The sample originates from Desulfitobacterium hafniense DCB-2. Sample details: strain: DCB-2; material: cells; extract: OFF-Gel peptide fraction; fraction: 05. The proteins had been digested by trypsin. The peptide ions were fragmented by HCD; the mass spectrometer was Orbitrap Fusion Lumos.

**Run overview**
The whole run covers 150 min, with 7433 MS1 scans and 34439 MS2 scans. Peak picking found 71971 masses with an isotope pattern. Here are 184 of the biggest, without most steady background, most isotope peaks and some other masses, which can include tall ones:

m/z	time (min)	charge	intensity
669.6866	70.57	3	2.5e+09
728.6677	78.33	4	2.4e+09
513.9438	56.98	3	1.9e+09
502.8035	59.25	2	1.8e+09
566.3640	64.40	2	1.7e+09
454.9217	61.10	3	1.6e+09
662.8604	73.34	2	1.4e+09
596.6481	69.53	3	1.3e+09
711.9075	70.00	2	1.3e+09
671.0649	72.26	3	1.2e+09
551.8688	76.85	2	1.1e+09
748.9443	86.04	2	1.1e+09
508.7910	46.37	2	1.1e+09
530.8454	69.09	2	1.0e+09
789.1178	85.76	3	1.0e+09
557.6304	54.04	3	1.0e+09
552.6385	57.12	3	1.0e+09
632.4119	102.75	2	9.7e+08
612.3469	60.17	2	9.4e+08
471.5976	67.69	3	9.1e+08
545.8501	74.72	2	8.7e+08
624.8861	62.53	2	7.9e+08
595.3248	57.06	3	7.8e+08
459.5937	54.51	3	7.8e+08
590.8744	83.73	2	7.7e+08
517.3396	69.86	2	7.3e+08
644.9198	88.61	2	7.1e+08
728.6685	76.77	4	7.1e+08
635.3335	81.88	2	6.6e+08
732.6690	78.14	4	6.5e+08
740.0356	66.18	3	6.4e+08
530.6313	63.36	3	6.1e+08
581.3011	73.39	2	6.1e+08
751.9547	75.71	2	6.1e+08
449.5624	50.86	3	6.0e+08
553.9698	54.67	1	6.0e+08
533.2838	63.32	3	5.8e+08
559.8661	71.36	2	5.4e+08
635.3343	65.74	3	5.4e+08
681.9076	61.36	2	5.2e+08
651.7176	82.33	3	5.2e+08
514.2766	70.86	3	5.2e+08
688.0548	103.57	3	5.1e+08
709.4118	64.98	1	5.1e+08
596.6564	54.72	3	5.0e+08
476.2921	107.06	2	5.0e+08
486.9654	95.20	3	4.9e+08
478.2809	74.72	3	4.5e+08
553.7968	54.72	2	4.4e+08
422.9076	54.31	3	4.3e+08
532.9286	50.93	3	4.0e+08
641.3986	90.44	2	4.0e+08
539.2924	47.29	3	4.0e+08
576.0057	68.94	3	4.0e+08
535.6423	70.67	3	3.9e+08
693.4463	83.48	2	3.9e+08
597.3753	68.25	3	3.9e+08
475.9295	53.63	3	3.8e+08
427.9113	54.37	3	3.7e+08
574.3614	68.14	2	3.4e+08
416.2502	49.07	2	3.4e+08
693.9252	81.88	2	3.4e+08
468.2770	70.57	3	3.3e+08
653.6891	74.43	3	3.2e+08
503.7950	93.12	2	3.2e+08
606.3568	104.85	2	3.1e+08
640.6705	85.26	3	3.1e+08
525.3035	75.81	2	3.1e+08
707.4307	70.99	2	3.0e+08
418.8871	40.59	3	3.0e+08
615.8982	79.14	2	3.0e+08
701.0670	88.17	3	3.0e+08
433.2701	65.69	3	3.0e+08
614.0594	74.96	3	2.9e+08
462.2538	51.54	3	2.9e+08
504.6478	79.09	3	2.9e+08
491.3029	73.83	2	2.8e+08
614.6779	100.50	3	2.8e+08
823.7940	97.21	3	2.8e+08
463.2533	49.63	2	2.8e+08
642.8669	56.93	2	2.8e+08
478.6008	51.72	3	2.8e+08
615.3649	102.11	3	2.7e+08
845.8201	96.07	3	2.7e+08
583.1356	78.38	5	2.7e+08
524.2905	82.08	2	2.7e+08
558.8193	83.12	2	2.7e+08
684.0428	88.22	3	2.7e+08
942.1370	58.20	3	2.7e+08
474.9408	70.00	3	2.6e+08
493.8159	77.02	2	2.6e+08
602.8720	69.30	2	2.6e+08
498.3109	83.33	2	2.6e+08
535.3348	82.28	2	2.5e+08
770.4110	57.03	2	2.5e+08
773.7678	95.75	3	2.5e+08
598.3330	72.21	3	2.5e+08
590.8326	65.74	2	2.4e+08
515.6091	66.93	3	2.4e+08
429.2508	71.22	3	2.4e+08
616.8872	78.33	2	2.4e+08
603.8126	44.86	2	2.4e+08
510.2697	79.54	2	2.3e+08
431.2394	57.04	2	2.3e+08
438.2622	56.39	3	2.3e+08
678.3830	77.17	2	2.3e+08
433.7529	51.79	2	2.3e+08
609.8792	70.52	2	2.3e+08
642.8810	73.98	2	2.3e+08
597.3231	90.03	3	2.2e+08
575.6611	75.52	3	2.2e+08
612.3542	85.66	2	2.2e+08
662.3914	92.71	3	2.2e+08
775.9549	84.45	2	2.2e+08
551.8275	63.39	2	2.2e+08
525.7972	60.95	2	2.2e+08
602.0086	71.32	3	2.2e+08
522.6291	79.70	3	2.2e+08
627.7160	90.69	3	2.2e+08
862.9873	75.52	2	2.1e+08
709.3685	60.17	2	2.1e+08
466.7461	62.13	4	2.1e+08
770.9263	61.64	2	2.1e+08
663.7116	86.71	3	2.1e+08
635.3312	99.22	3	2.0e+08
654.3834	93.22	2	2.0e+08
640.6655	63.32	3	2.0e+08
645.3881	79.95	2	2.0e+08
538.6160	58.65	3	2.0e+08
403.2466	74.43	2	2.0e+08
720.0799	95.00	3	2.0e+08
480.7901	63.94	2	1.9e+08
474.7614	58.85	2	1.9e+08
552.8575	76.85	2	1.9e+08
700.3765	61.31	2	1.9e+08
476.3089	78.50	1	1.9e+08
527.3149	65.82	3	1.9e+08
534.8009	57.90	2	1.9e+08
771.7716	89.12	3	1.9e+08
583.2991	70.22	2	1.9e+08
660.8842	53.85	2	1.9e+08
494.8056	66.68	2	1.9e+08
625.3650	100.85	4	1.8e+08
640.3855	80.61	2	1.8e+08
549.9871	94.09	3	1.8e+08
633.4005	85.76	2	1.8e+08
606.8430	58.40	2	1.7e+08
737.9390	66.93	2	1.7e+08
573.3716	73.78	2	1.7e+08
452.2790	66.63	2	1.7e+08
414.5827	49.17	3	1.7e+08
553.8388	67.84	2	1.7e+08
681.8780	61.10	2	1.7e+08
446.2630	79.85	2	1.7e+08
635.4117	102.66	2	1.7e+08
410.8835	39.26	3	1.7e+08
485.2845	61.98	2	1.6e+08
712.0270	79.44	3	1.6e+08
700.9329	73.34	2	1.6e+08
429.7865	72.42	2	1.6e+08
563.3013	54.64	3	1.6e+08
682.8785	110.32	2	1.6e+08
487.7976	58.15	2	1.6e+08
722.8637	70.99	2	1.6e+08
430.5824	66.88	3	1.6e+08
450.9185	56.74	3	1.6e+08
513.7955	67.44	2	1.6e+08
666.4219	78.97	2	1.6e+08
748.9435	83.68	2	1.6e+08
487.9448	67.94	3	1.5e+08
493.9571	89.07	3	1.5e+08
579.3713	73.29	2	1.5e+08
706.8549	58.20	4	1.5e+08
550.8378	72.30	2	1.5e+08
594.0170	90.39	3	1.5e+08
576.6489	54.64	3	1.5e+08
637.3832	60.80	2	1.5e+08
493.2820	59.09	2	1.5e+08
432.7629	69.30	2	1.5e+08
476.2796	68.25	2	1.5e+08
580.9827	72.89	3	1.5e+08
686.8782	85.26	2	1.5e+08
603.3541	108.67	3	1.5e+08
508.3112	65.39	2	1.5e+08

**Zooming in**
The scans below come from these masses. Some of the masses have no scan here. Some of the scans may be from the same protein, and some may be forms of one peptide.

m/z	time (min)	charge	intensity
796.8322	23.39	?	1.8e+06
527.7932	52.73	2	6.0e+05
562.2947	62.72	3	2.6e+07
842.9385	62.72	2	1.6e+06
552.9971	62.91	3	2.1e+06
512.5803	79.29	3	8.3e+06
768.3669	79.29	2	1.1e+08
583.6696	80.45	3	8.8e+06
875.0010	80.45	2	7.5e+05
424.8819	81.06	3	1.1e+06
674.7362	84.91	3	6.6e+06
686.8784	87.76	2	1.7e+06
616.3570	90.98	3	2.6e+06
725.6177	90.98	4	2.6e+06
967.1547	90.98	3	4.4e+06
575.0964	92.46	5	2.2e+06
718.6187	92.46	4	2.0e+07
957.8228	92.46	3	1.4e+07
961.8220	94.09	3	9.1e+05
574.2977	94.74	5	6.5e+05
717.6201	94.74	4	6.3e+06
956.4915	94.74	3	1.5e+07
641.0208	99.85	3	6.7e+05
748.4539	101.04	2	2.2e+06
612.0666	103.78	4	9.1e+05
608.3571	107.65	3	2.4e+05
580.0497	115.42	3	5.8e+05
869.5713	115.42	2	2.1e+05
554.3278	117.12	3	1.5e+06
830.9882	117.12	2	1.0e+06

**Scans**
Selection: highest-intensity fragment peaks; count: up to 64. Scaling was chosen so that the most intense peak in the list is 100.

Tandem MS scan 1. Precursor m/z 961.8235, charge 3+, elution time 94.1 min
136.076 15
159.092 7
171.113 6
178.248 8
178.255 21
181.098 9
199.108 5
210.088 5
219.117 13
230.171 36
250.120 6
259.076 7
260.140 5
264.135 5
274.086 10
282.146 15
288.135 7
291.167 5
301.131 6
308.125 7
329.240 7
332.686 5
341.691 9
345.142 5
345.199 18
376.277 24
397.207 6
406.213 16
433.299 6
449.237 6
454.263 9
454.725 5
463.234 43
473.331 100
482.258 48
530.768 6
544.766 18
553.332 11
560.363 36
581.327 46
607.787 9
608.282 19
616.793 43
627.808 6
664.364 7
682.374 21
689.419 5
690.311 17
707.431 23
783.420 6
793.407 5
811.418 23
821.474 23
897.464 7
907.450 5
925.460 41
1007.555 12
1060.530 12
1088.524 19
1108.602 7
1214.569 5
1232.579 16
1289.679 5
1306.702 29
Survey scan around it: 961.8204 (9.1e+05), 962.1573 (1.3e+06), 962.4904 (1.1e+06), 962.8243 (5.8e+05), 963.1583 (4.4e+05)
Best candidate: (+229.16)-DHVTENYQM(+31.99)VVPTTWNFSPK(+229.16) [strong, 90%]
Fragment ions: 136.08 (imm Y), 159.09 (imm W), 171.11 (internal PT-CO), 181.10 (internal PT-H2O), 199.11 (internal PT), 230.17 (cleaved tag), 260.14 (internal TW-CO), 288.14 (internal TW), 291.17 (b3(2+)), 301.13 (internal WN), 332.69 (b4-H2O(2+)), 341.69 (b4(2+)), 345.14 (internal TEN), 345.20 (b1), 376.28 (y1), 397.21 (b5-H2O(2+)), 406.21 (b5(2+)), 454.26 (a2), 454.73 (b6-NH3(2+)), 463.23 (b6(2+)), 473.33 (y2), 482.26 (b2), 544.77 (b7(2+)), 553.33 (a3), 560.36 (y3), 581.33 (b3), 664.36 (b4-H2O), 682.37 (b4), 689.42 (y4-H2O), 690.31 (b9(2+)), 707.43 (y4), 783.42 (a5), 793.41 (b5-H2O), 811.42 (b5), 821.47 (y5), 897.46 (a6), 907.45 (b6-H2O), 925.46 (b6), 1007.56 (y6), 1060.53 (a7), 1088.52 (b7), 1108.60 (y7), 1289.68 (y9-NH3), 1306.70 (y9)

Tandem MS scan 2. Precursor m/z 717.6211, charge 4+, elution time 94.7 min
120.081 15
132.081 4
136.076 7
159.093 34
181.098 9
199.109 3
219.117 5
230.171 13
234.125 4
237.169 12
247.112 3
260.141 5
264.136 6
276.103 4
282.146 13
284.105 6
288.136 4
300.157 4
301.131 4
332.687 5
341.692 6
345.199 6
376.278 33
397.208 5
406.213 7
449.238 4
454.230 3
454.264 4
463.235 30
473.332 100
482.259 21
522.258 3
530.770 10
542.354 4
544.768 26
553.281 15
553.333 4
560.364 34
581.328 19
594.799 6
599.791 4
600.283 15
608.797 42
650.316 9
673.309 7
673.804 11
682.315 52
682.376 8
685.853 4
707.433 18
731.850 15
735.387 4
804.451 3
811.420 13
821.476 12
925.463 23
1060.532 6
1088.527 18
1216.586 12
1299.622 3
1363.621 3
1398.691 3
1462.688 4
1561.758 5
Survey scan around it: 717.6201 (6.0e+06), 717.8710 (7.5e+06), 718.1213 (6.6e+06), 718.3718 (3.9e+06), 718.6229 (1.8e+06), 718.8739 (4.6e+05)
Compared with scan 1, this peptide measures about 15.99 Da lighter. Recurring here: that scan's b6(2+), b7, b7(2+), y1, y2, y3, y4 and y5. Shifted by that mass, divided by the ion's charge: scan 1's b9(2+) to 682.32.
Best candidate: (+229.16)-DHVTENYQM(+15.99)VVPTTWNFSPK(+229.16) [very strong, 99%]
Fragment ions: 120.08 (imm F), 136.08 (imm Y), 159.09 (imm W), 181.10 (internal PT-H2O), 199.11 (internal PT), 219.12 (internal M(+15.99)V-CO), 230.17 (cleaved tag), 237.17 (y2(2+)), 247.11 (internal M(+15.99)V), 260.14 (internal TW-CO), 276.10 (internal QM(+15.99)), 282.15 (internal PTT-H2O), 288.14 (internal TW), 300.16 (internal PTT), 301.13 (internal WN), 332.69 (b4-H2O(2+)), 341.69 (b4(2+)), 345.20 (b1), 376.28 (y1), 397.21 (b5-H2O(2+)), 406.21 (b5(2+)), 454.23 (b6-H2O(2+)), 454.26 (a2), 463.24 (b6(2+)), 473.33 (y2), 482.26 (b2), 542.35 (y3-H2O), 544.77 (b7(2+)), 553.33 (a3), 560.36 (y3), 581.33 (b3), 599.79 (b8-H2O(2+)), 600.28 (b8-NH3(2+)), 608.80 (b8(2+)), 673.31 (b9-H2O(2+)), 673.80 (b9-NH3(2+)), 682.32 (b9(2+)), 682.38 (b4), 707.43 (y4), 731.85 (b10(2+)), 804.45 (y5-NH3), 811.42 (b5), 821.48 (y5), 925.46 (b6), 1060.53 (a7), 1088.53 (b7), 1216.59 (b8), 1299.62 (b9-CH4SO), 1363.62 (b9), 1398.69 (b10-CH4SO), 1462.69 (b10), 1561.76 (b11)

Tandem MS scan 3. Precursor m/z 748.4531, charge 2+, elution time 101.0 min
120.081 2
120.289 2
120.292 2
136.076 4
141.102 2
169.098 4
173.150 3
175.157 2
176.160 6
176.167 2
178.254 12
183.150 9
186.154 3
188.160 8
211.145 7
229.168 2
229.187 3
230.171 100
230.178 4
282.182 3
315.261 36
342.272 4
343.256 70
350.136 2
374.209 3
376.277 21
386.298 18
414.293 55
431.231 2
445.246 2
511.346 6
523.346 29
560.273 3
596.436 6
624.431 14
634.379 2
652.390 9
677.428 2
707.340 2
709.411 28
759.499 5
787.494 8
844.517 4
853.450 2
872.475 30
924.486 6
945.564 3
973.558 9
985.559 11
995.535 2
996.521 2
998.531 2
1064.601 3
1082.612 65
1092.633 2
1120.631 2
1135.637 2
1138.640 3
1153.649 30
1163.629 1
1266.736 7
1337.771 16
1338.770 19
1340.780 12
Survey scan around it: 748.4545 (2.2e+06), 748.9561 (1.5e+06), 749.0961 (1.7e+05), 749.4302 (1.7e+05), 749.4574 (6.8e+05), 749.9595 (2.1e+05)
Best candidate: (+229.16)-LAPLYGEFK(+229.16) [very strong, 99%]
Fragment ions: 120.08 (imm F), 136.08 (imm Y), 141.10 (internal AP-CO), 169.10 (internal AP), 183.15 (internal PL-CO), 211.15 (internal PL), 230.17 (cleaved tag), 282.18 (internal APL), 315.26 (a1), 343.26 (b1), 350.14 (internal YGE), 374.21 (internal PLY), 376.28 (y1), 386.30 (a2), 414.29 (b2), 431.23 (internal PLYG), 445.25 (internal APLY), 511.35 (b3), 523.35 (y2), 560.27 (internal PLYGE), 596.44 (a4), 624.43 (b4), 634.38 (y3-H2O), 652.39 (y3), 707.34 (internal PLYGEF), 709.41 (y4), 759.50 (a5), 787.49 (b5), 844.52 (b6), 872.48 (y5), 945.56 (a7), 973.56 (b7), 985.56 (y6), 1064.60 (y7-H2O), 1082.61 (y7), 1092.63 (a8), 1120.63 (b8), 1135.64 (y8-H2O), 1153.65 (y8)

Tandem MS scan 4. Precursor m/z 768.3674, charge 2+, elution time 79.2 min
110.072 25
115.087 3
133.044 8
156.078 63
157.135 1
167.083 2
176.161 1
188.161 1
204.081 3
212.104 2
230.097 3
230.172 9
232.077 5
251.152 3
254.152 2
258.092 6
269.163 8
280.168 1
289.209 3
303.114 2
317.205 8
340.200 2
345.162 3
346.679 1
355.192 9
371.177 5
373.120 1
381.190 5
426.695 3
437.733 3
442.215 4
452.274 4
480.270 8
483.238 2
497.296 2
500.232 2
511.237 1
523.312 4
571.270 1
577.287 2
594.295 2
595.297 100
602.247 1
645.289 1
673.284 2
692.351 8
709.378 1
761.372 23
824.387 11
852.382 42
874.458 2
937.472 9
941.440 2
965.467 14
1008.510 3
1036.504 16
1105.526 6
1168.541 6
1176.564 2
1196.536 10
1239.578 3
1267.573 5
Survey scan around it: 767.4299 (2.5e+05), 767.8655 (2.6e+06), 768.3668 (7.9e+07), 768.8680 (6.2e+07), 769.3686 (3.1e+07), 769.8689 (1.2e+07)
Best candidate: (+229.16)-SYDPC(+57.02)LAC(+57.02)AIH [very strong, 99%]
Fragment ions: 110.07 (imm H), 133.04 (imm C(cam)), 156.08 (y1), 204.08 (internal AC(+57.02)-CO), 230.10 (internal PC(+57.02)-CO), 230.17 (cleaved tag), 232.08 (internal AC(+57.02)), 251.15 (y2-H2O), 258.09 (internal PC(+57.02)), 269.16 (y2), 289.21 (a1), 303.11 (internal AC(+57.02)A), 317.21 (b1), 340.20 (y3), 345.16 (internal C(+57.02)LA), 371.18 (internal PC(+57.02)L), 373.12 (internal DPC(+57.02)), 442.22 (internal PC(+57.02)LA), 452.27 (a2), 480.27 (b2), 500.23 (y4), 571.27 (y5), 577.29 (b3-H2O), 595.30 (b3), 602.25 (internal PC(+57.02)LAC(+57.02)), 673.28 (internal PC(+57.02)LAC(+57.02)A), 692.35 (b4), 824.39 (a5), 852.38 (b5), 937.47 (a6), 941.44 (y8), 965.47 (b6), 1008.51 (a7), 1036.50 (b7), 1168.54 (a8), 1196.54 (b8), 1239.58 (a9), 1267.57 (b9)

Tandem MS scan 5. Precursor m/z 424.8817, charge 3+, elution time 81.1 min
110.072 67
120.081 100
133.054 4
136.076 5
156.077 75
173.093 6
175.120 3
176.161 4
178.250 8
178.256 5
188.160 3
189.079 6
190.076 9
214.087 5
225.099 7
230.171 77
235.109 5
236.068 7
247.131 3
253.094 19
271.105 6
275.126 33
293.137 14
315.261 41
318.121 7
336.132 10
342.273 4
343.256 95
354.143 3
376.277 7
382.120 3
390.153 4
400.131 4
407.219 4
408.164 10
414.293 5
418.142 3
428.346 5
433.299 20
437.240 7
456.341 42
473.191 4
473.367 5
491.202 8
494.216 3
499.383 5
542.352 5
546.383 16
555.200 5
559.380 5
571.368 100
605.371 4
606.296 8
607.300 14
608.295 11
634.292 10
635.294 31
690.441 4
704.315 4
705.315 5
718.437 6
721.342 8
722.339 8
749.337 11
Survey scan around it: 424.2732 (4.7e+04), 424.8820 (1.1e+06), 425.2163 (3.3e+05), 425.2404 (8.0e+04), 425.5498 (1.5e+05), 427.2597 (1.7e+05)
Best candidate: (+229.16)-ILDFM(+15.99)DHH [very strong, 99%]
Fragment ions: 110.07 (imm H), 120.08 (imm F), 156.08 (y1), 225.10 (internal DH-CO), 230.17 (cleaved tag), 253.09 (internal DH), 275.13 (y2-H2O), 293.14 (y2), 315.26 (a1), 343.26 (b1), 390.15 (y3-H2O), 400.13 (internal M(+15.99)DH), 408.16 (y3), 428.35 (a2), 456.34 (b2), 491.20 (y4-CH4SO), 555.20 (y4), 571.37 (b3), 690.44 (a4), 718.44 (b4)

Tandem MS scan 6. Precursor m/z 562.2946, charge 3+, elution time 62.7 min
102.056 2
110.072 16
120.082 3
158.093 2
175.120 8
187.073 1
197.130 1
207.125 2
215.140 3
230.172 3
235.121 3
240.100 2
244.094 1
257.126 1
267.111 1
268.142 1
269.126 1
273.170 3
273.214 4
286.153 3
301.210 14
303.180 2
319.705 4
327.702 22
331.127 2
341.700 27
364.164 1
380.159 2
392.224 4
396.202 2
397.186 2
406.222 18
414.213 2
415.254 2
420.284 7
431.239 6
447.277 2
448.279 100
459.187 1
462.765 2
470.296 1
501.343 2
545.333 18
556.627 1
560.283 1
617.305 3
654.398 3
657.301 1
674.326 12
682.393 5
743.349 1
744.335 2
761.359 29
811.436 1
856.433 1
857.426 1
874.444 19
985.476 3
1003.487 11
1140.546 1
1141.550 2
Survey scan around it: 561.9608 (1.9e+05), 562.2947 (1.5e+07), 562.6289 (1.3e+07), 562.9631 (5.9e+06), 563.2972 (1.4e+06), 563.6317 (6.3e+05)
Best candidate: (+229.16)-AFPHELSGGEQQR [very strong, 99%]
Fragment ions: 102.06 (imm E), 110.07 (imm H), 120.08 (imm F), 158.09 (y1-NH3), 175.12 (y1), 187.07 (internal GE), 207.13 (internal PH-CO), 230.17 (cleaved tag), 235.12 (internal PH), 244.09 (internal GGE), 257.13 (internal QQ), 267.11 (internal HE), 273.21 (a1), 286.15 (y2-NH3), 301.21 (b1), 303.18 (y2), 331.13 (internal SGGE), 341.70 (b4(2+)), 364.16 (internal PHE), 406.22 (b5(2+)), 414.21 (y3-NH3), 420.28 (a2), 431.24 (y3), 448.28 (b2), 462.77 (b6(2+)), 545.33 (b3), 560.28 (y4), 617.31 (y5), 654.40 (a4), 657.30 (y6-NH3), 674.33 (y6), 682.39 (b4), 743.35 (y7-H2O), 744.34 (y7-NH3), 761.36 (y7), 811.44 (b5), 856.43 (y8-H2O), 857.43 (y8-NH3), 874.44 (y8), 985.48 (y9-H2O), 1003.49 (y9), 1140.55 (y10), 1141.55 (y10 13C)

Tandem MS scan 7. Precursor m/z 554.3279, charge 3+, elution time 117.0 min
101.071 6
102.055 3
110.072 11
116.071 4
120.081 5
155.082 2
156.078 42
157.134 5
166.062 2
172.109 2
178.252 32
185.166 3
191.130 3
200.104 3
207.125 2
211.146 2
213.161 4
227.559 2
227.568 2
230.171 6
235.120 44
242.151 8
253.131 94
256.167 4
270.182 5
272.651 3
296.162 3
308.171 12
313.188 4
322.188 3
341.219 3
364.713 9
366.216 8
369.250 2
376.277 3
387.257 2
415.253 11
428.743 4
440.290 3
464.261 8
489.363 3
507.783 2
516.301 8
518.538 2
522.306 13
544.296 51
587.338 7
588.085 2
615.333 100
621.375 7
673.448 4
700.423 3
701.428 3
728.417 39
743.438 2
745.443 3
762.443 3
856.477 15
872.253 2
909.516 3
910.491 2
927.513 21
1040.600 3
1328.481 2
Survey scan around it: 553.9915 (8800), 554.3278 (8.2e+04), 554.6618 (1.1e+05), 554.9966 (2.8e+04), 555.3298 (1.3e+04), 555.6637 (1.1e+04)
Best candidate: (+229.16)-GQEALQALVGVLPH [very strong, 99%]
Fragment ions: 101.07 (imm Q), 102.06 (imm E), 110.07 (imm H), 156.08 (y1), 172.11 (internal QA-CO), 185.17 (internal LV-CO), 200.10 (internal QA), 211.15 (internal LP), 213.16 (internal LV), 230.17 (cleaved tag), 235.12 (y2-H2O), 242.15 (internal LQ), 253.13 (y2), 256.17 (internal VGV), 270.18 (internal LVG), 313.19 (internal ALQ), 341.22 (internal ALVG), 366.22 (y3), 369.25 (internal LVGV), 387.26 (a2), 415.25 (b2), 516.30 (a3), 522.31 (y5), 544.30 (b3), 587.34 (a4), 615.33 (b4), 621.38 (y6), 700.42 (a5), 728.42 (b5), 856.48 (b6), 910.49 (b7-NH3), 927.51 (b7), 1040.60 (b8)

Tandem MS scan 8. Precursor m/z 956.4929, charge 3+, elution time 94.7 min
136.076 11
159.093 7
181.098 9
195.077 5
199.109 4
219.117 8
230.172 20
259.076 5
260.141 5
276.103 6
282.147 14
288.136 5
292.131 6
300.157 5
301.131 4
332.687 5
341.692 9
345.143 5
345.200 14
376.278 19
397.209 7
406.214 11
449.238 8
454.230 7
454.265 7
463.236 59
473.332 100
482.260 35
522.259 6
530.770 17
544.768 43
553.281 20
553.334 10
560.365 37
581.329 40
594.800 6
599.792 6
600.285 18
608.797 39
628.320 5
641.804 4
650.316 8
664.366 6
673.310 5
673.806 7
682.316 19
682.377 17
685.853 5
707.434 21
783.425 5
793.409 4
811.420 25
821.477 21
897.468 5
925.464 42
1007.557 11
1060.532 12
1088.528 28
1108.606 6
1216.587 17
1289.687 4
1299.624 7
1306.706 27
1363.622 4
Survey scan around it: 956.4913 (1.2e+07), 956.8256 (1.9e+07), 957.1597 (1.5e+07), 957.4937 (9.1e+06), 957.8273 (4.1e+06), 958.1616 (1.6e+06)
The same neutral mass as scan 2, in a different charge state and at about the same time. The peaks in common include scan 2's b8(2+), b9, b9(2+), y1, y2, y3, y4 and y5.
Best candidate: (+229.16)-DHVTENYQM(+15.99)VVPTTWNFSPK(+229.16) [very strong, 99%]
Fragment ions: 136.08 (imm Y), 159.09 (imm W), 181.10 (internal PT-H2O), 199.11 (internal PT), 230.17 (cleaved tag), 260.14 (internal TW-CO), 276.10 (internal QM(+15.99)), 282.15 (internal PTT-H2O), 288.14 (internal TW), 292.13 (internal YQ), 300.16 (internal PTT), 301.13 (internal WN), 332.69 (b4-H2O(2+)), 341.69 (b4(2+)), 345.14 (internal TEN), 345.20 (b1), 376.28 (y1), 397.21 (b5-H2O(2+)), 406.21 (b5(2+)), 454.23 (b6-H2O(2+)), 454.27 (a2), 463.24 (b6(2+)), 473.33 (y2), 482.26 (b2), 544.77 (b7(2+)), 553.33 (a3), 560.37 (y3), 581.33 (b3), 599.79 (b8-H2O(2+)), 600.29 (b8-NH3(2+)), 608.80 (b8(2+)), 664.37 (b4-H2O), 673.31 (b9-H2O(2+)), 673.81 (b9-NH3(2+)), 682.32 (b9(2+)), 682.38 (b4), 707.43 (y4), 783.43 (a5), 793.41 (b5-H2O), 811.42 (b5), 821.48 (y5), 897.47 (a6), 925.46 (b6), 1007.56 (y6), 1060.53 (a7), 1088.53 (b7), 1108.61 (y7), 1216.59 (b8), 1289.69 (y9-NH3), 1299.62 (b9-CH4SO), 1306.71 (y9), 1363.62 (b9)

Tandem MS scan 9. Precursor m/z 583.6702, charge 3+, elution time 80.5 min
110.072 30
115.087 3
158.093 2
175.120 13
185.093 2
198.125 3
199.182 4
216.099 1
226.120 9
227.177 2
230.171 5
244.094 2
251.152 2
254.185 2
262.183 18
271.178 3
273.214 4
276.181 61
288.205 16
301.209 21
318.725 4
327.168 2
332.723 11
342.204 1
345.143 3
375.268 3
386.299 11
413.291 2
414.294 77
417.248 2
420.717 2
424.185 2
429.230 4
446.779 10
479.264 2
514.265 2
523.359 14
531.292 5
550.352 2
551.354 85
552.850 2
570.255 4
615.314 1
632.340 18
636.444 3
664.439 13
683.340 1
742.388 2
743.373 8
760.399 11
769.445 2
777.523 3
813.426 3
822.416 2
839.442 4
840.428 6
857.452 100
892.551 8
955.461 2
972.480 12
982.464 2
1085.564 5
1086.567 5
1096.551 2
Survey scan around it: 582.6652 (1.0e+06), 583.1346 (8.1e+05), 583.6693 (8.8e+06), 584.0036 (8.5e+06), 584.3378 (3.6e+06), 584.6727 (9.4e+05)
Best candidate: (+229.16)-AIHLIDPQTNEIR [very strong, 99%]
Fragment ions: 110.07 (imm H), 158.09 (y1-NH3), 175.12 (y1), 198.13 (internal PQ-CO), 199.18 (internal LI-CO), 216.10 (internal TN), 226.12 (internal PQ), 227.18 (internal LI), 230.17 (cleaved tag), 244.09 (internal NE), 251.15 (internal IH), 271.18 (y2-NH3), 273.21 (a1), 276.18 (b3(2+)), 288.21 (y2), 301.21 (b1), 327.17 (internal PQT), 332.72 (b4(2+)), 342.20 (internal LID), 345.14 (internal TNE), 386.30 (a2), 414.29 (b2), 417.25 (y3), 420.72 (y7-NH3(2+)), 429.23 (y7(2+)), 446.78 (b6(2+)), 479.26 (internal HLID), 514.27 (y4-NH3), 523.36 (a3), 531.29 (y4), 551.35 (b3), 570.26 (internal PQTNE), 615.31 (y5-NH3), 632.34 (y5), 636.44 (a4), 664.44 (b4), 683.34 (internal PQTNEI), 742.39 (y6-H2O), 743.37 (y6-NH3), 760.40 (y6), 777.52 (b5), 839.44 (y7-H2O), 840.43 (y7-NH3), 857.45 (y7), 892.55 (b6), 955.46 (y8-NH3), 972.48 (y8), 1085.56 (y9), 1086.57 (y9 13C)

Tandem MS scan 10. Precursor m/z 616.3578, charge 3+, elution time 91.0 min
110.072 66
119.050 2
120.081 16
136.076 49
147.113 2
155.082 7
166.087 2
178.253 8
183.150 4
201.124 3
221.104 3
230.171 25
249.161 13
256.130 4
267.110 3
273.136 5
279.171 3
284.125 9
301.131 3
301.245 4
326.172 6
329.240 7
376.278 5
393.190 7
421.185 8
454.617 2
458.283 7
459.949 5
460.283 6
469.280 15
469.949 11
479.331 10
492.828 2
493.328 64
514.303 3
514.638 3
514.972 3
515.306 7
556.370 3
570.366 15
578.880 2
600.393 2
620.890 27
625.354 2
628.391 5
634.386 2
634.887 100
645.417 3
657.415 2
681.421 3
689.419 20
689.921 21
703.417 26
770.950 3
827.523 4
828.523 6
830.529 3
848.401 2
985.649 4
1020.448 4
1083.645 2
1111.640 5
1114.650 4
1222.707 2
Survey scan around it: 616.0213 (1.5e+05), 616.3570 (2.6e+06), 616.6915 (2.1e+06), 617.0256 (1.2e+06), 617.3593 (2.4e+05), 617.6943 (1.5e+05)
Best candidate: (+229.16)-VEGLK(+229.16)PGEHYIF [very strong, 99%]
Fragment ions: 110.07 (imm H), 120.08 (imm F), 136.08 (imm Y), 155.08 (internal PG), 166.09 (y1), 230.17 (cleaved tag), 267.11 (internal EH), 273.14 (internal HY-CO), 279.17 (y2), 284.13 (internal PGE), 301.13 (internal HY), 301.25 (a1), 329.24 (b1), 421.19 (internal PGEH), 458.28 (b2), 493.33 (b5(2+)), 515.31 (b3), 570.37 (b7(2+)), 600.39 (a4), 628.39 (b4), 634.89 (b8(2+)), 657.42 (internal EGLK(+229.16)), 703.42 (b9(2+)), 985.65 (b5)

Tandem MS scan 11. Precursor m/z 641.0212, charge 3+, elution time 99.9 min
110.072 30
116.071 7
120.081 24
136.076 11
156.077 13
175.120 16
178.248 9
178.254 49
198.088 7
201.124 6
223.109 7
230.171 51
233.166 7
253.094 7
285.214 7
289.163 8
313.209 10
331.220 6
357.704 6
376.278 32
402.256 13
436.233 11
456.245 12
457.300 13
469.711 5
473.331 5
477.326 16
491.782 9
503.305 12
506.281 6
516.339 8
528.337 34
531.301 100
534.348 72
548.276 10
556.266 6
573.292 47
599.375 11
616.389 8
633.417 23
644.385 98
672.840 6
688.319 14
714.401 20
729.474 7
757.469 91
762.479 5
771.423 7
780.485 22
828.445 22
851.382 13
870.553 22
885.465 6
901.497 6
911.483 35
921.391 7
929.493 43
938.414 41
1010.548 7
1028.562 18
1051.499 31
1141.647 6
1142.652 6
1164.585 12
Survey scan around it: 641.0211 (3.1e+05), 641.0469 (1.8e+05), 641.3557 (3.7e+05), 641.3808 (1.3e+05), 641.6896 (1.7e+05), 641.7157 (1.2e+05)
Best candidate: (+229.16)-TAEILIISYDHFNR [very strong, 99%]
Fragment ions: 110.07 (imm H), 120.08 (imm F), 136.08 (imm Y), 175.12 (y1), 201.12 (internal IS), 230.17 (cleaved tag), 253.09 (internal DH), 289.16 (y2), 331.22 (b1), 402.26 (b2), 436.23 (y3), 469.71 (y7(2+)), 503.31 (a3), 531.30 (b3), 556.27 (y4-NH3), 573.29 (y4), 616.39 (a4), 644.39 (b4), 688.32 (y5), 729.47 (a5), 757.47 (b5), 851.38 (y6), 870.55 (b6), 921.39 (y7-NH3), 938.41 (y7), 1051.50 (y8), 1164.59 (y9)
Likely interfering peptide: (+229.16)-NLAADGGTVLFVGTK(+229.16)/3 at m/z 641.05, with 376.28 (y1), 457.30 (b2), 477.33 (y2), 528.34 (b3), 534.35 (y3), 599.38 (b4), 633.42 (y4), 714.40 (b5), 771.42 (b6), 780.49 (y5), 828.45 (b7), 929.49 (b8), 1028.56 (b9), 1141.65 (b10)

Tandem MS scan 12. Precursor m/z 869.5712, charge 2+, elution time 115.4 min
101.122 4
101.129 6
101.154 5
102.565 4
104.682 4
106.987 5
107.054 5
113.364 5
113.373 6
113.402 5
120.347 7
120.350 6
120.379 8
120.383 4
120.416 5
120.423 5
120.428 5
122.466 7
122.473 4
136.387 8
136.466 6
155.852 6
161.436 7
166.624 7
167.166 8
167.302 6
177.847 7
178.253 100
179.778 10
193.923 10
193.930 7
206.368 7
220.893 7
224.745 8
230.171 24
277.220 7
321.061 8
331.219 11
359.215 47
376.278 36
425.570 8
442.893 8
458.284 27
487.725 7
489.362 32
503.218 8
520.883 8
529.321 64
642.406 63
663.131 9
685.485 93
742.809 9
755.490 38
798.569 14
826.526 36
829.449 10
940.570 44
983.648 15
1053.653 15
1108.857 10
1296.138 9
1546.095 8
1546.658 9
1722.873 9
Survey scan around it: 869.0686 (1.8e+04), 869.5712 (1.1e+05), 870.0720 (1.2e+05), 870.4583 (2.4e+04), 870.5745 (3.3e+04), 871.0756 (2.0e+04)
Best candidate: (+229.16)-EVALIANIPVIK(+229.16) [very strong, 99%]
Fragment ions: 230.17 (cleaved tag), 331.22 (a1), 359.22 (b1), 376.28 (y1), 458.28 (b2), 489.36 (y2), 529.32 (b3), 642.41 (b4), 685.49 (y4), 755.49 (b5), 798.57 (y5), 826.53 (b6), 940.57 (b7), 983.65 (y7), 1053.65 (b8)

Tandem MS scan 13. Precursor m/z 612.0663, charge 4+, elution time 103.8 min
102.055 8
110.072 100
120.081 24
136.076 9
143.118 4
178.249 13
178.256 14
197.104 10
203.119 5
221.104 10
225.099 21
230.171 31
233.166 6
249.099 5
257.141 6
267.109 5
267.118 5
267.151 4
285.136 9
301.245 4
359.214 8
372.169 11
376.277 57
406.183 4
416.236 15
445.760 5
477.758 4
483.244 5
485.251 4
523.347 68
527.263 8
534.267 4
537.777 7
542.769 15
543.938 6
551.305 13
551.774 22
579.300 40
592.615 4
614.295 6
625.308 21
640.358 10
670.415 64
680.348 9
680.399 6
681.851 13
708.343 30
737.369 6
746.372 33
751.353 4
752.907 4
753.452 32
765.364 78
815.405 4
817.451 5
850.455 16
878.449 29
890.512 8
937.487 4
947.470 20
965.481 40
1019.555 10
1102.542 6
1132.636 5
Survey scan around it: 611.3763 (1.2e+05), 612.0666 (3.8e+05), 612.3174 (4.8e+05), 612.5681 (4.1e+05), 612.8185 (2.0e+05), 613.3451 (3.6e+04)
Best candidate: (+229.16)-EGYEGISHFIEHM(+15.99)FFK(+229.16) [very strong, 99%]
Fragment ions: 102.06 (imm E), 110.07 (imm H), 120.08 (imm F), 136.08 (imm Y), 197.10 (internal SH-CO), 225.10 (internal SH), 230.17 (cleaved tag), 249.10 (internal EH-H2O), 257.14 (internal HF-CO), 267.11 (internal EH), 285.14 (internal HF), 359.21 (b1), 372.17 (internal SHF), 376.28 (y1), 416.24 (b2), 445.76 (y5-CH4SO(2+)), 477.76 (y5(2+)), 485.25 (internal ISHF), 523.35 (y2), 527.26 (internal HFIE), 542.77 (b8-H2O(2+)), 551.31 (a3), 551.77 (b8(2+)), 579.30 (b3), 592.62 (b13(3+)), 625.31 (b9(2+)), 670.42 (y3), 680.35 (a4), 681.85 (b10(2+)), 708.34 (b4), 737.37 (b11-H2O(2+)), 746.37 (b11(2+)), 753.45 (y4-CH4SO), 765.36 (b5), 817.45 (y4), 850.46 (a6), 878.45 (b6), 890.51 (y5-CH4SO), 937.49 (y5-NH3), 947.47 (b7-H2O), 965.48 (b7), 1019.56 (y6-CH4SO), 1102.54 (b8), 1132.64 (y7-CH4SO)

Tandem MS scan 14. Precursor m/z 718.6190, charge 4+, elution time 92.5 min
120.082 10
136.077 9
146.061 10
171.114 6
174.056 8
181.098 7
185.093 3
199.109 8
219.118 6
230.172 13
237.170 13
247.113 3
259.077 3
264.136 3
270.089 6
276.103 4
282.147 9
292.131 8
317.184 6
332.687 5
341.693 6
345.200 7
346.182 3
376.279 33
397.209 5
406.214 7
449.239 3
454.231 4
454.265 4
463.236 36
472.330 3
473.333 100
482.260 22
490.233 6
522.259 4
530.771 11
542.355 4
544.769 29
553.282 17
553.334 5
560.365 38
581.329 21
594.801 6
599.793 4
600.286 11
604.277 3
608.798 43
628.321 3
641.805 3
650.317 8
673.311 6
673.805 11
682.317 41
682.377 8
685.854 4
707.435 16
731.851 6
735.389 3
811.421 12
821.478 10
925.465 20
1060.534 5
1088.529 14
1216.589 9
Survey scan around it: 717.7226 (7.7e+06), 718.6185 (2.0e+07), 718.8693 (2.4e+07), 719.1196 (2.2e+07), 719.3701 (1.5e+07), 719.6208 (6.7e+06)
Relative to scan 8, this peptide measures about 3.99 Da heavier. The peaks in common include that scan's b8, b8(2+), b9(2+), y1, y2, y3, y4 and y5.
Best candidate: (+229.16)-DHVTENYQM(+15.99)VVPTTW(+3.99)NFSPK(+229.16) [strong, 85%]
Fragment ions: 120.08 (imm F), 136.08 (imm Y), 171.11 (internal PT-CO), 181.10 (internal PT-H2O), 185.09 (internal SP), 199.11 (internal PT), 219.12 (internal M(+15.99)V-CO), 230.17 (cleaved tag), 237.17 (y2(2+)), 247.11 (internal M(+15.99)V), 264.14 (internal YQ-CO), 276.10 (internal QM(+15.99)), 292.13 (internal YQ), 332.69 (b4-H2O(2+)), 341.69 (b4(2+)), 345.20 (b1), 346.18 (internal M(+15.99)VV), 376.28 (y1), 397.21 (b5-H2O(2+)), 406.21 (b5(2+)), 454.23 (b6-H2O(2+)), 454.27 (a2), 463.24 (b6(2+)), 473.33 (y2), 482.26 (b2), 490.23 (internal PTTW(+3.99)), 542.36 (y3-H2O), 544.77 (b7(2+)), 553.33 (a3), 560.37 (y3), 581.33 (b3), 599.79 (b8-H2O(2+)), 600.29 (b8-NH3(2+)), 604.28 (internal PTTW(+3.99)N), 608.80 (b8(2+)), 673.31 (b9-H2O(2+)), 673.81 (b9-NH3(2+)), 682.32 (b9(2+)), 682.38 (b4), 707.44 (y4), 731.85 (b10(2+)), 811.42 (b5), 821.48 (y5), 925.47 (b6), 1060.53 (a7), 1088.53 (b7), 1216.59 (b8)

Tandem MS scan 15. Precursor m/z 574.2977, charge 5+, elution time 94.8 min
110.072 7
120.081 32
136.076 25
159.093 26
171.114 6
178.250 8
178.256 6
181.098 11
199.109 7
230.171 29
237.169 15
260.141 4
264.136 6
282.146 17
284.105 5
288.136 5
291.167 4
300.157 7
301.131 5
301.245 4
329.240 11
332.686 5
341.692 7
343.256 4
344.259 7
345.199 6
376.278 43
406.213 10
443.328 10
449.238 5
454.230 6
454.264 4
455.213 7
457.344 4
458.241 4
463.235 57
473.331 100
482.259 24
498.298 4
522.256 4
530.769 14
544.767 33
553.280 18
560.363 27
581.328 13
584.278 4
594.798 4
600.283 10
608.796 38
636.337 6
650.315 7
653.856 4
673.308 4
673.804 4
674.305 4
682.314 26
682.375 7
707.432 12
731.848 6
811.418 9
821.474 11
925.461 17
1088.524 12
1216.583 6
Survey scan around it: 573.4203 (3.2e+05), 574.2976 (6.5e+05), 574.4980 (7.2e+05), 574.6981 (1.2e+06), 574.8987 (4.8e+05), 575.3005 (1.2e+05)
Same neutral mass as scan 2, at another charge and at about the same time. Recurring here: scan 2's b9(2+), b10(2+), y1, y2, y2(2+), y3, y4 and y5.
Best candidate: (+229.16)-DHVTENYQM(+15.99)VVPTTWNFSPK(+229.16) [very strong, 99%]
Fragment ions: 110.07 (imm H), 120.08 (imm F), 136.08 (imm Y), 159.09 (imm W), 171.11 (internal PT-CO), 181.10 (internal PT-H2O), 199.11 (internal PT), 230.17 (cleaved tag), 237.17 (y2(2+)), 260.14 (internal TW-CO), 282.15 (internal PTT-H2O), 288.14 (internal TW), 291.17 (b3(2+)), 300.16 (internal PTT), 301.13 (internal WN), 332.69 (b4-H2O(2+)), 341.69 (b4(2+)), 345.20 (b1), 376.28 (y1), 406.21 (b5(2+)), 454.23 (b6-H2O(2+)), 454.26 (a2), 463.24 (b6(2+)), 473.33 (y2), 482.26 (b2), 544.77 (b7(2+)), 560.36 (y3), 581.33 (b3), 600.28 (b8-NH3(2+)), 608.80 (b8(2+)), 653.86 (y9(2+)), 673.31 (b9-H2O(2+)), 673.80 (b9-NH3(2+)), 674.31 (b9-NH3(2+) 13C), 682.31 (b9(2+)), 682.38 (b4), 707.43 (y4), 731.85 (b10(2+)), 811.42 (b5), 821.47 (y5), 925.46 (b6), 1088.52 (b7), 1216.58 (b8)

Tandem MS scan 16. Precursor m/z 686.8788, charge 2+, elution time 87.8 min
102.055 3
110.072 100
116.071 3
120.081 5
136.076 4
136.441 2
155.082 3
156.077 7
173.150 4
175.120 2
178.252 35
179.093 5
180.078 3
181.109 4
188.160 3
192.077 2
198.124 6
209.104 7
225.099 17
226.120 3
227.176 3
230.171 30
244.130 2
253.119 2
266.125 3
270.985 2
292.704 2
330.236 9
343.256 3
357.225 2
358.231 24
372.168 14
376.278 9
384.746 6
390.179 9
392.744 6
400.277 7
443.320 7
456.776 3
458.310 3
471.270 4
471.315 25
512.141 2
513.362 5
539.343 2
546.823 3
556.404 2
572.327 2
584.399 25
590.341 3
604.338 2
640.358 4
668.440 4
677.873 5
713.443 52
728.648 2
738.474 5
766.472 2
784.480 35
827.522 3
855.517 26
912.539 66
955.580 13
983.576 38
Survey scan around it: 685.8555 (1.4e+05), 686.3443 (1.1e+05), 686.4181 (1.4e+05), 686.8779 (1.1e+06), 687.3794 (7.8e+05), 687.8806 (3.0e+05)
Best candidate: (+229.16)-QLLEAAGAHSF [very strong, 99%]
Fragment ions: 102.06 (imm E), 110.07 (imm H), 120.08 (imm F), 181.11 (internal AH-CO), 209.10 (internal AH), 225.10 (internal HS), 227.18 (internal LL), 230.17 (cleaved tag), 253.12 (y2), 266.13 (internal GAH), 330.24 (a1), 358.23 (b1), 372.17 (y3-H2O), 390.18 (y3), 443.32 (a2), 471.32 (b2), 556.40 (a3), 584.40 (b3), 604.34 (b10(2+)), 677.87 (p-H2O(2+)), 713.44 (b4), 766.47 (b5-H2O), 784.48 (b5), 827.52 (a6), 855.52 (b6), 912.54 (b7), 955.58 (a8), 983.58 (b8)

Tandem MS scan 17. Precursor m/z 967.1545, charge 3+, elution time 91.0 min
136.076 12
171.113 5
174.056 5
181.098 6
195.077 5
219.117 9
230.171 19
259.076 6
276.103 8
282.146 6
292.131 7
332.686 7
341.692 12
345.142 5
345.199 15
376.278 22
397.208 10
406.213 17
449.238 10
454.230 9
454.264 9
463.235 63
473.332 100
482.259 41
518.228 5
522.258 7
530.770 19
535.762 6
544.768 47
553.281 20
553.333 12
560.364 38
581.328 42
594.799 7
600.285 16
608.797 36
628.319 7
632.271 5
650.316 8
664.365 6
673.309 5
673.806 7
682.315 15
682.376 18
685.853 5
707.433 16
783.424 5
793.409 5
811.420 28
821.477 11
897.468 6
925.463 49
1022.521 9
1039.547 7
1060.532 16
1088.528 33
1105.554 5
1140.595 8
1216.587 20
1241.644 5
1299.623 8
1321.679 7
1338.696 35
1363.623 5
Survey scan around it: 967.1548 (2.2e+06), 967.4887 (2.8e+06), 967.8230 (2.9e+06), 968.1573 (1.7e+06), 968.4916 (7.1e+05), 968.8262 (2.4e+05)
Relative to scan 1, this peptide measures about 15.99 Da heavier. Recurring here: scan 1's b6(2+), b7, b7(2+), y1, y2, y3, y4 and y5.
Best candidate: (+229.16)-DHVTENYQM(+15.99)VVPTTW(+31.99)NFSPK(+229.16) [strong, 90%]
Fragment ions: 136.08 (imm Y), 230.17 (cleaved tag), 276.10 (internal QM(+15.99)), 292.13 (internal YQ), 332.69 (b4-H2O(2+)), 341.69 (b4(2+)), 345.14 (internal TEN), 345.20 (b1), 376.28 (y1), 397.21 (b5-H2O(2+)), 406.21 (b5(2+)), 454.23 (b6-H2O(2+)), 454.26 (a2), 463.24 (b6(2+)), 473.33 (y2), 482.26 (b2), 518.23 (internal PTTW(+31.99)), 535.76 (b7-H2O(2+)), 544.77 (b7(2+)), 553.33 (a3), 560.36 (y3), 581.33 (b3), 600.29 (b8-NH3(2+)), 608.80 (b8(2+)), 632.27 (internal PTTW(+31.99)N), 664.37 (b4-H2O), 673.31 (b9-H2O(2+)), 673.81 (b9-NH3(2+)), 682.32 (b9(2+)), 682.38 (b4), 707.43 (y4), 783.42 (a5), 793.41 (b5-H2O), 811.42 (b5), 821.48 (y5), 897.47 (y13-H2O(2+)), 925.46 (b6), 1022.52 (y6-NH3), 1039.55 (y6), 1060.53 (a7), 1088.53 (b7), 1140.60 (y7), 1216.59 (b8), 1241.64 (y8), 1299.62 (b9-CH4SO), 1321.68 (y9-NH3), 1338.70 (y9), 1363.62 (b9)

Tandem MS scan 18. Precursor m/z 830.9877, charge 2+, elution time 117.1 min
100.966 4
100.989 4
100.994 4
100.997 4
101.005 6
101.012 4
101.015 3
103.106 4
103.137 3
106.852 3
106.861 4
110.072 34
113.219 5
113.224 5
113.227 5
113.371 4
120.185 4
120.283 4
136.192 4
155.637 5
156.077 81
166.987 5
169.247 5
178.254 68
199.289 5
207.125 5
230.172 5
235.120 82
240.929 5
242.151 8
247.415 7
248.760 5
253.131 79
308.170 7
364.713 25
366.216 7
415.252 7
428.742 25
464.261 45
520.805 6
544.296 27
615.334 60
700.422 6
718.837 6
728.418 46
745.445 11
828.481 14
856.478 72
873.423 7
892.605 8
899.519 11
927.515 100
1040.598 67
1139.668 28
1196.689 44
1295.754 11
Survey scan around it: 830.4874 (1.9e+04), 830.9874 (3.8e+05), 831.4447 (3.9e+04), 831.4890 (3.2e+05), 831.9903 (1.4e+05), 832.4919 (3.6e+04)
Same neutral mass as scan 7, at another charge and at about the same time. Recurring here: that scan's b4, b5, b6, b7, b8, y1, y2 and y3.
Best candidate: (+229.16)-GQEALQALVGVLPH [very strong, 99%]
Fragment ions: 110.07 (imm H), 156.08 (y1), 230.17 (cleaved tag), 235.12 (y2-H2O), 242.15 (internal LQ), 253.13 (y2), 366.22 (y3), 415.25 (b2), 544.30 (b3), 615.33 (b4), 700.42 (a5), 728.42 (b5), 828.48 (a6), 856.48 (b6), 899.52 (a7), 927.52 (b7), 1040.60 (b8), 1139.67 (b9), 1196.69 (b10), 1295.75 (b11)

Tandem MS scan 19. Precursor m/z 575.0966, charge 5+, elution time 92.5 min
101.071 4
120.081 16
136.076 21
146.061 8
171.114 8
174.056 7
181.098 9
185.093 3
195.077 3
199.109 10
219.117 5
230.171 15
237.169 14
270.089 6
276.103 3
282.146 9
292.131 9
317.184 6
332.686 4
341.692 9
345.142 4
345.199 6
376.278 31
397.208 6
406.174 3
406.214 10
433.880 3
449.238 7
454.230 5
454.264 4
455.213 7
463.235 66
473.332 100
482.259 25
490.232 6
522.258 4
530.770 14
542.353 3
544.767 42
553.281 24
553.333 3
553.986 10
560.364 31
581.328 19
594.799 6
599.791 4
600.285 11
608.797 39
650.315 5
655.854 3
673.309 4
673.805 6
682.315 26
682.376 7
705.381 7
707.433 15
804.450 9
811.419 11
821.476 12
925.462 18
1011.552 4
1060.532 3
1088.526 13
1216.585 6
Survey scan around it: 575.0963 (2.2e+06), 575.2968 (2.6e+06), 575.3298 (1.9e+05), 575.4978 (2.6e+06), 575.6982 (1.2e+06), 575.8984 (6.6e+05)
Same neutral mass as scan 14, at another charge and at about the same time. The peaks in common include scan 14's b8(2+), b9(2+), y1, y2, y2(2+), y3, y4 and y5.
Best candidate: (+229.16)-DHVTENYQM(+15.99)VVPTTW(+3.99)NFSPK(+229.16) [strong, 90%]
Fragment ions: 101.07 (imm Q), 120.08 (imm F), 136.08 (imm Y), 171.11 (internal PT-CO), 181.10 (internal PT-H2O), 185.09 (internal SP), 199.11 (internal PT), 230.17 (cleaved tag), 237.17 (y2(2+)), 276.10 (internal QM(+15.99)), 292.13 (internal YQ), 332.69 (b4-H2O(2+)), 341.69 (b4(2+)), 345.14 (internal TEN), 345.20 (b1), 376.28 (y1), 397.21 (b5-H2O(2+)), 406.17 (internal NYQ), 406.21 (b5(2+)), 454.23 (b6-H2O(2+)), 454.26 (a2), 463.24 (b6(2+)), 473.33 (y2), 482.26 (b2), 490.23 (internal PTTW(+3.99)), 542.35 (y3-H2O), 544.77 (b7(2+)), 553.33 (a3), 560.36 (y3), 581.33 (b3), 599.79 (b8-H2O(2+)), 600.29 (b8-NH3(2+)), 608.80 (b8(2+)), 655.85 (y9(2+)), 673.31 (b9-H2O(2+)), 673.81 (b9-NH3(2+)), 682.32 (b9(2+)), 682.38 (b4), 707.43 (y4), 804.45 (y5-NH3), 811.42 (b5), 821.48 (y5), 925.46 (b6), 1011.55 (y6), 1060.53 (a7), 1088.53 (b7), 1216.59 (b8)

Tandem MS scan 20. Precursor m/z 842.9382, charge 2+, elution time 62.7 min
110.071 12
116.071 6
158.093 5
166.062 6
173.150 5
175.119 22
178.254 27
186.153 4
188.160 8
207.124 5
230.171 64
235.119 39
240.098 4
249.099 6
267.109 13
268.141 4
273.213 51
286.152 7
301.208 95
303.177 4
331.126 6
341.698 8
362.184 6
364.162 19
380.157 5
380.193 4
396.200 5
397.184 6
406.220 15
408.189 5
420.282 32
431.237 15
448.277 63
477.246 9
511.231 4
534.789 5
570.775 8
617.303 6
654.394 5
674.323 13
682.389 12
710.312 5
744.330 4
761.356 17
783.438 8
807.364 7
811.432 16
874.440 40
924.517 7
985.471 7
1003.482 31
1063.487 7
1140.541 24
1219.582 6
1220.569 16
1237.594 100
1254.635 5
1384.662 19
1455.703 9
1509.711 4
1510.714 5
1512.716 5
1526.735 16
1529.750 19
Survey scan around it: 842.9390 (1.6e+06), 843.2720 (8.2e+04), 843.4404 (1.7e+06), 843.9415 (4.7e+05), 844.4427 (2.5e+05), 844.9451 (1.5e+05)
The same neutral mass as scan 6, in a different charge state and at about the same time. The peaks in common include that scan's y2, y3, y5, y6, y7, y8, y9 and y10.
Best candidate: (+229.16)-AFPHELSGGEQQR [very strong, 99%]
Fragment ions: 110.07 (imm H), 158.09 (y1-NH3), 175.12 (y1), 207.12 (internal PH-CO), 230.17 (cleaved tag), 235.12 (internal PH), 249.10 (internal HE-H2O), 267.11 (internal HE), 273.21 (a1), 286.15 (y2-NH3), 301.21 (b1), 303.18 (y2), 331.13 (internal SGGE), 362.18 (internal HEL-H2O), 364.16 (internal PHE), 380.19 (internal HEL), 420.28 (a2), 431.24 (y3), 448.28 (b2), 477.25 (internal PHEL), 511.23 (internal FPHE), 534.79 (b8(2+)), 570.78 (y10(2+)), 617.30 (y5), 654.39 (a4), 674.32 (y6), 682.39 (b4), 744.33 (y7-NH3), 761.36 (y7), 783.44 (a5), 811.43 (b5), 874.44 (y8), 924.52 (b6), 985.47 (y9-H2O), 1003.48 (y9), 1140.54 (y10), 1219.58 (y11-H2O), 1220.57 (y11-NH3), 1237.59 (y11), 1254.64 (b10), 1384.66 (y12)

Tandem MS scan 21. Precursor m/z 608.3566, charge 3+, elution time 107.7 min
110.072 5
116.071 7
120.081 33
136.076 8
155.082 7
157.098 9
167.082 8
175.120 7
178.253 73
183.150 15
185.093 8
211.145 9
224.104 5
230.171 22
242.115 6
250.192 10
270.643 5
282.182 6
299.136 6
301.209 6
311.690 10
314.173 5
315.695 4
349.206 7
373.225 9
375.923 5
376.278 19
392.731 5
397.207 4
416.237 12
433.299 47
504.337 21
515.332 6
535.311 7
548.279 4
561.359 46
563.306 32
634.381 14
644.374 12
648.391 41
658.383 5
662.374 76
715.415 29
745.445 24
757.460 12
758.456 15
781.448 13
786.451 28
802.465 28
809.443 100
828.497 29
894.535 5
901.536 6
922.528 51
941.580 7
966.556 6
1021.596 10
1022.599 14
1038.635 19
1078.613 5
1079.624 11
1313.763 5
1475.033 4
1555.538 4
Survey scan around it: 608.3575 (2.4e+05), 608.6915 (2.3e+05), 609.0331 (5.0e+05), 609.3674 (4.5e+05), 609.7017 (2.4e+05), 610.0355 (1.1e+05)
Best candidate: (+229.16)-GEFVFLVGPSGAGK(+229.16) [very strong, 99%]
Fragment ions: 120.08 (imm F), 155.08 (internal GP), 157.10 (internal VG), 167.08 (internal PS-H2O), 185.09 (internal PS), 224.10 (internal GPS-H2O), 230.17 (cleaved tag), 242.12 (internal GPS), 299.14 (internal GPSG), 315.70 (y5-H2O(2+)), 373.23 (y6(2+)), 376.28 (y1), 392.73 (y7-H2O(2+)), 416.24 (b2), 433.30 (y2), 504.34 (y3), 535.31 (a3), 561.36 (y4), 563.31 (b3), 634.38 (a4), 648.39 (y5), 662.37 (b4), 745.45 (y6), 781.45 (a5), 802.47 (y7), 809.44 (b5), 894.54 (a6), 901.54 (y8), 922.53 (b6), 1021.60 (b7), 1078.61 (b8)
Likely interfering peptide: (+229.16)-GGLTTGAPIALEIINR/3 at m/z 609.03, with 175.12 (y1), 515.33 (y4), 644.37 (y5), 757.46 (y6), 828.50 (y7), 941.58 (y8), 1038.64 (y9)

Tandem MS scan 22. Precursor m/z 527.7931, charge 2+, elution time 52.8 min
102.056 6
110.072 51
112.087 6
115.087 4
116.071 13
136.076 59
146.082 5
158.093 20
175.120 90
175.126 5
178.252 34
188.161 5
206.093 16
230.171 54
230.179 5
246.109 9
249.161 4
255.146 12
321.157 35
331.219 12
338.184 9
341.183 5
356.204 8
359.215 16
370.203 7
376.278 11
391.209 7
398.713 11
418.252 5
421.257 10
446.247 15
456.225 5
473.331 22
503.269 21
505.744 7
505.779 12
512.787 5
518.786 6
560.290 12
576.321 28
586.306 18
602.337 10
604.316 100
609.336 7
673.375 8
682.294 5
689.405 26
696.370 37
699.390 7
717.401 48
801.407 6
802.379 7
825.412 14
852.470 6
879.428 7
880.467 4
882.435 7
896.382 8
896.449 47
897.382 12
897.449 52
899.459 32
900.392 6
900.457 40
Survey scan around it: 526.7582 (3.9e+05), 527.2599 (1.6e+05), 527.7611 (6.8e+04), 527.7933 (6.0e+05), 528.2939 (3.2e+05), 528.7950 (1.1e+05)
Best candidate: (+229.16)-ESGTIYR [very strong, 99%]
Fragment ions: 102.06 (imm E), 112.09 (imm R-NH3), 136.08 (imm Y), 158.09 (y1-NH3), 175.12 (y1), 230.17 (cleaved tag), 246.11 (internal SGT), 321.16 (y2-NH3), 331.22 (a1), 338.18 (y2), 359.22 (b1), 418.25 (a2), 446.25 (b2), 503.27 (b3), 518.79 (p-H2O(2+)), 576.32 (a4), 586.31 (b4-H2O), 604.32 (b4), 609.34 (y5), 689.41 (a5), 696.37 (y6), 699.39 (b5-H2O), 717.40 (b5), 852.47 (a6), 880.47 (b6)

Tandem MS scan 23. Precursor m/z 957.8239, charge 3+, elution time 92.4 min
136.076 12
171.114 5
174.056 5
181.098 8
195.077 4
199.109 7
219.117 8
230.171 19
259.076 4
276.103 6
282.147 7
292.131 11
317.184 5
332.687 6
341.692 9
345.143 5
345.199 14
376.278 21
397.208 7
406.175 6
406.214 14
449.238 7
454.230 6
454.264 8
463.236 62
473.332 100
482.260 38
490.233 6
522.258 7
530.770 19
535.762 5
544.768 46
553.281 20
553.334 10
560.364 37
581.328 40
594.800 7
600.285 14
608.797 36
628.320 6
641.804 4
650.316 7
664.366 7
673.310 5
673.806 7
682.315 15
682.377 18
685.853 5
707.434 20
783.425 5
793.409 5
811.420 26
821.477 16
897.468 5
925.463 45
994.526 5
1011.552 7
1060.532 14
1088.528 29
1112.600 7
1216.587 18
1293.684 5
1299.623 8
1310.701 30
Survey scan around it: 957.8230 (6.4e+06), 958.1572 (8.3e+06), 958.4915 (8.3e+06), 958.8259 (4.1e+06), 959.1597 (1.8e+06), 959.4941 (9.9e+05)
Same neutral mass as scan 14, at another charge and at about the same time. Recurring here: that scan's b8, b8(2+), b9(2+), y1, y2, y3, y4 and y5.
Best candidate: (+229.16)-DHVTENYQM(+15.99)VVPTTW(+3.99)NFSPK(+229.16) [strong, 90%]
Fragment ions: 136.08 (imm Y), 171.11 (internal PT-CO), 181.10 (internal PT-H2O), 199.11 (internal PT), 230.17 (cleaved tag), 276.10 (internal QM(+15.99)), 292.13 (internal YQ), 332.69 (b4-H2O(2+)), 341.69 (b4(2+)), 345.14 (internal TEN), 345.20 (b1), 376.28 (y1), 397.21 (b5-H2O(2+)), 406.18 (internal NYQ), 406.21 (b5(2+)), 454.23 (b6-H2O(2+)), 454.26 (a2), 463.24 (b6(2+)), 473.33 (y2), 482.26 (b2), 490.23 (internal PTTW(+3.99)), 535.76 (b7-H2O(2+)), 544.77 (b7(2+)), 553.33 (a3), 560.36 (y3), 581.33 (b3), 600.29 (b8-NH3(2+)), 608.80 (b8(2+)), 664.37 (b4-H2O), 673.31 (b9-H2O(2+)), 673.81 (b9-NH3(2+)), 682.32 (b9(2+)), 682.38 (b4), 707.43 (y4), 783.43 (a5), 793.41 (b5-H2O), 811.42 (b5), 821.48 (y5), 897.47 (a6), 925.46 (b6), 994.53 (y6-NH3), 1011.55 (y6), 1060.53 (a7), 1088.53 (b7), 1112.60 (y7), 1216.59 (b8), 1293.68 (y9-NH3), 1299.62 (b9-CH4SO), 1310.70 (y9)

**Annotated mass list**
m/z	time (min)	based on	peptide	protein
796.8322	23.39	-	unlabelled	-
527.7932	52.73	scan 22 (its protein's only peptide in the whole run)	(+229.16)-ESGTIYR	Uncharacterized protein (B8FP82) (rests on one peptide)
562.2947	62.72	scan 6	(+229.16)-AFPHELSGGEQQR	ftsE
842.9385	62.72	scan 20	(+229.16)-AFPHELSGGEQQR	ftsE
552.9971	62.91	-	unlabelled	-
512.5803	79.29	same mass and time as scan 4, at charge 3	(+229.16)-SYDPC(+57.02)LAC(+57.02)AIH	Hydrogen:quinone oxidoreductase (B8FWF6)
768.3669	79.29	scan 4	(+229.16)-SYDPC(+57.02)LAC(+57.02)AIH	Hydrogen:quinone oxidoreductase (B8FWF6)
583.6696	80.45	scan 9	(+229.16)-AIHLIDPQTNEIR	Hydrogen:quinone oxidoreductase (B8FWF6)
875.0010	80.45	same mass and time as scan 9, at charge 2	(+229.16)-AIHLIDPQTNEIR	Hydrogen:quinone oxidoreductase (B8FWF6)
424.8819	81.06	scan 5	(+229.16)-ILDFM(+15.99)DHH	Peptidase M16 domain protein (B8FQZ7)
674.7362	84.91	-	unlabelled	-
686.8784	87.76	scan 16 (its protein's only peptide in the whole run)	(+229.16)-QLLEAAGAHSF	Cyclase family protein (B8FU27) (rests on one peptide)
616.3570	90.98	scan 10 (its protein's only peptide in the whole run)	(+229.16)-VEGLK(+229.16)PGEHYIF	Efflux transporter, RND family, MFP subunit (B8G1J9) (rests on one peptide)
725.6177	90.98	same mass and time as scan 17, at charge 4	(+229.16)-DHVTENYQM(+15.99)VVPTTW(+31.99)NFSPK(+229.16)	Hydrogen:quinone oxidoreductase (B8FWF6)
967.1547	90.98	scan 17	(+229.16)-DHVTENYQM(+15.99)VVPTTW(+31.99)NFSPK(+229.16)	Hydrogen:quinone oxidoreductase (B8FWF6)
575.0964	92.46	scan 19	(+229.16)-DHVTENYQM(+15.99)VVPTTW(+3.99)NFSPK(+229.16)	Hydrogen:quinone oxidoreductase (B8FWF6)
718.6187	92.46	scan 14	(+229.16)-DHVTENYQM(+15.99)VVPTTW(+3.99)NFSPK(+229.16)	Hydrogen:quinone oxidoreductase (B8FWF6)
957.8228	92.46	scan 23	(+229.16)-DHVTENYQM(+15.99)VVPTTW(+3.99)NFSPK(+229.16)	Hydrogen:quinone oxidoreductase (B8FWF6)
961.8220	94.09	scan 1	(+229.16)-DHVTENYQM(+31.99)VVPTTWNFSPK(+229.16)	Hydrogen:quinone oxidoreductase (B8FWF6)
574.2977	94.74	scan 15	(+229.16)-DHVTENYQM(+15.99)VVPTTWNFSPK(+229.16)	Hydrogen:quinone oxidoreductase (B8FWF6)
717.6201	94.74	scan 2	(+229.16)-DHVTENYQM(+15.99)VVPTTWNFSPK(+229.16)	Hydrogen:quinone oxidoreductase (B8FWF6)
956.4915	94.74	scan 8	(+229.16)-DHVTENYQM(+15.99)VVPTTWNFSPK(+229.16)	Hydrogen:quinone oxidoreductase (B8FWF6)
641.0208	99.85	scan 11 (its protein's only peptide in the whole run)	(+229.16)-TAEILIISYDHFNR	Uncharacterized protein (B8G2P2) (rests on one peptide)
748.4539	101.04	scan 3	(+229.16)-LAPLYGEFK(+229.16)	Peptidase M16 domain protein (B8FQZ7)
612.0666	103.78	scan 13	(+229.16)-EGYEGISHFIEHM(+15.99)FFK(+229.16)	Peptidase M16 domain protein (B8FQZ7)
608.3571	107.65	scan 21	(+229.16)-GEFVFLVGPSGAGK(+229.16)	ftsE
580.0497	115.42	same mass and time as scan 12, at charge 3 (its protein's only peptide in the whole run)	(+229.16)-EVALIANIPVIK(+229.16)	minE (rests on one peptide)
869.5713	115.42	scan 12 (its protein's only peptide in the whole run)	(+229.16)-EVALIANIPVIK(+229.16)	minE (rests on one peptide)
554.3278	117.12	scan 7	(+229.16)-GQEALQALVGVLPH	Methyl-accepting chemotaxis sensory transducer (B8FP48)
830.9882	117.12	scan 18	(+229.16)-GQEALQALVGVLPH	Methyl-accepting chemotaxis sensory transducer (B8FP48)

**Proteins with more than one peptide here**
- Scans 1, 2, 4, 8, 9, 14, 15, 17, 19 and 23: 3 peptides of Hydrogen:quinone oxidoreductase (Dhaf_2742, B8FWF6). These scans cover residues 441-460 and 493-513 of its 518 residues.
- Scans 3, 5 and 13: 3 peptides of Peptidase M16 domain protein (Dhaf_3667, B8FQZ7). These scans cover residues 39-54, 171-178 and 201-209 of its 424 residues.
- Scans 6, 20 and 21: 2 peptides of Cell division ATP-binding protein FtsE (ftsE, B8FYY5). These scans cover residues 28-41 and 133-145 of its 228 residues.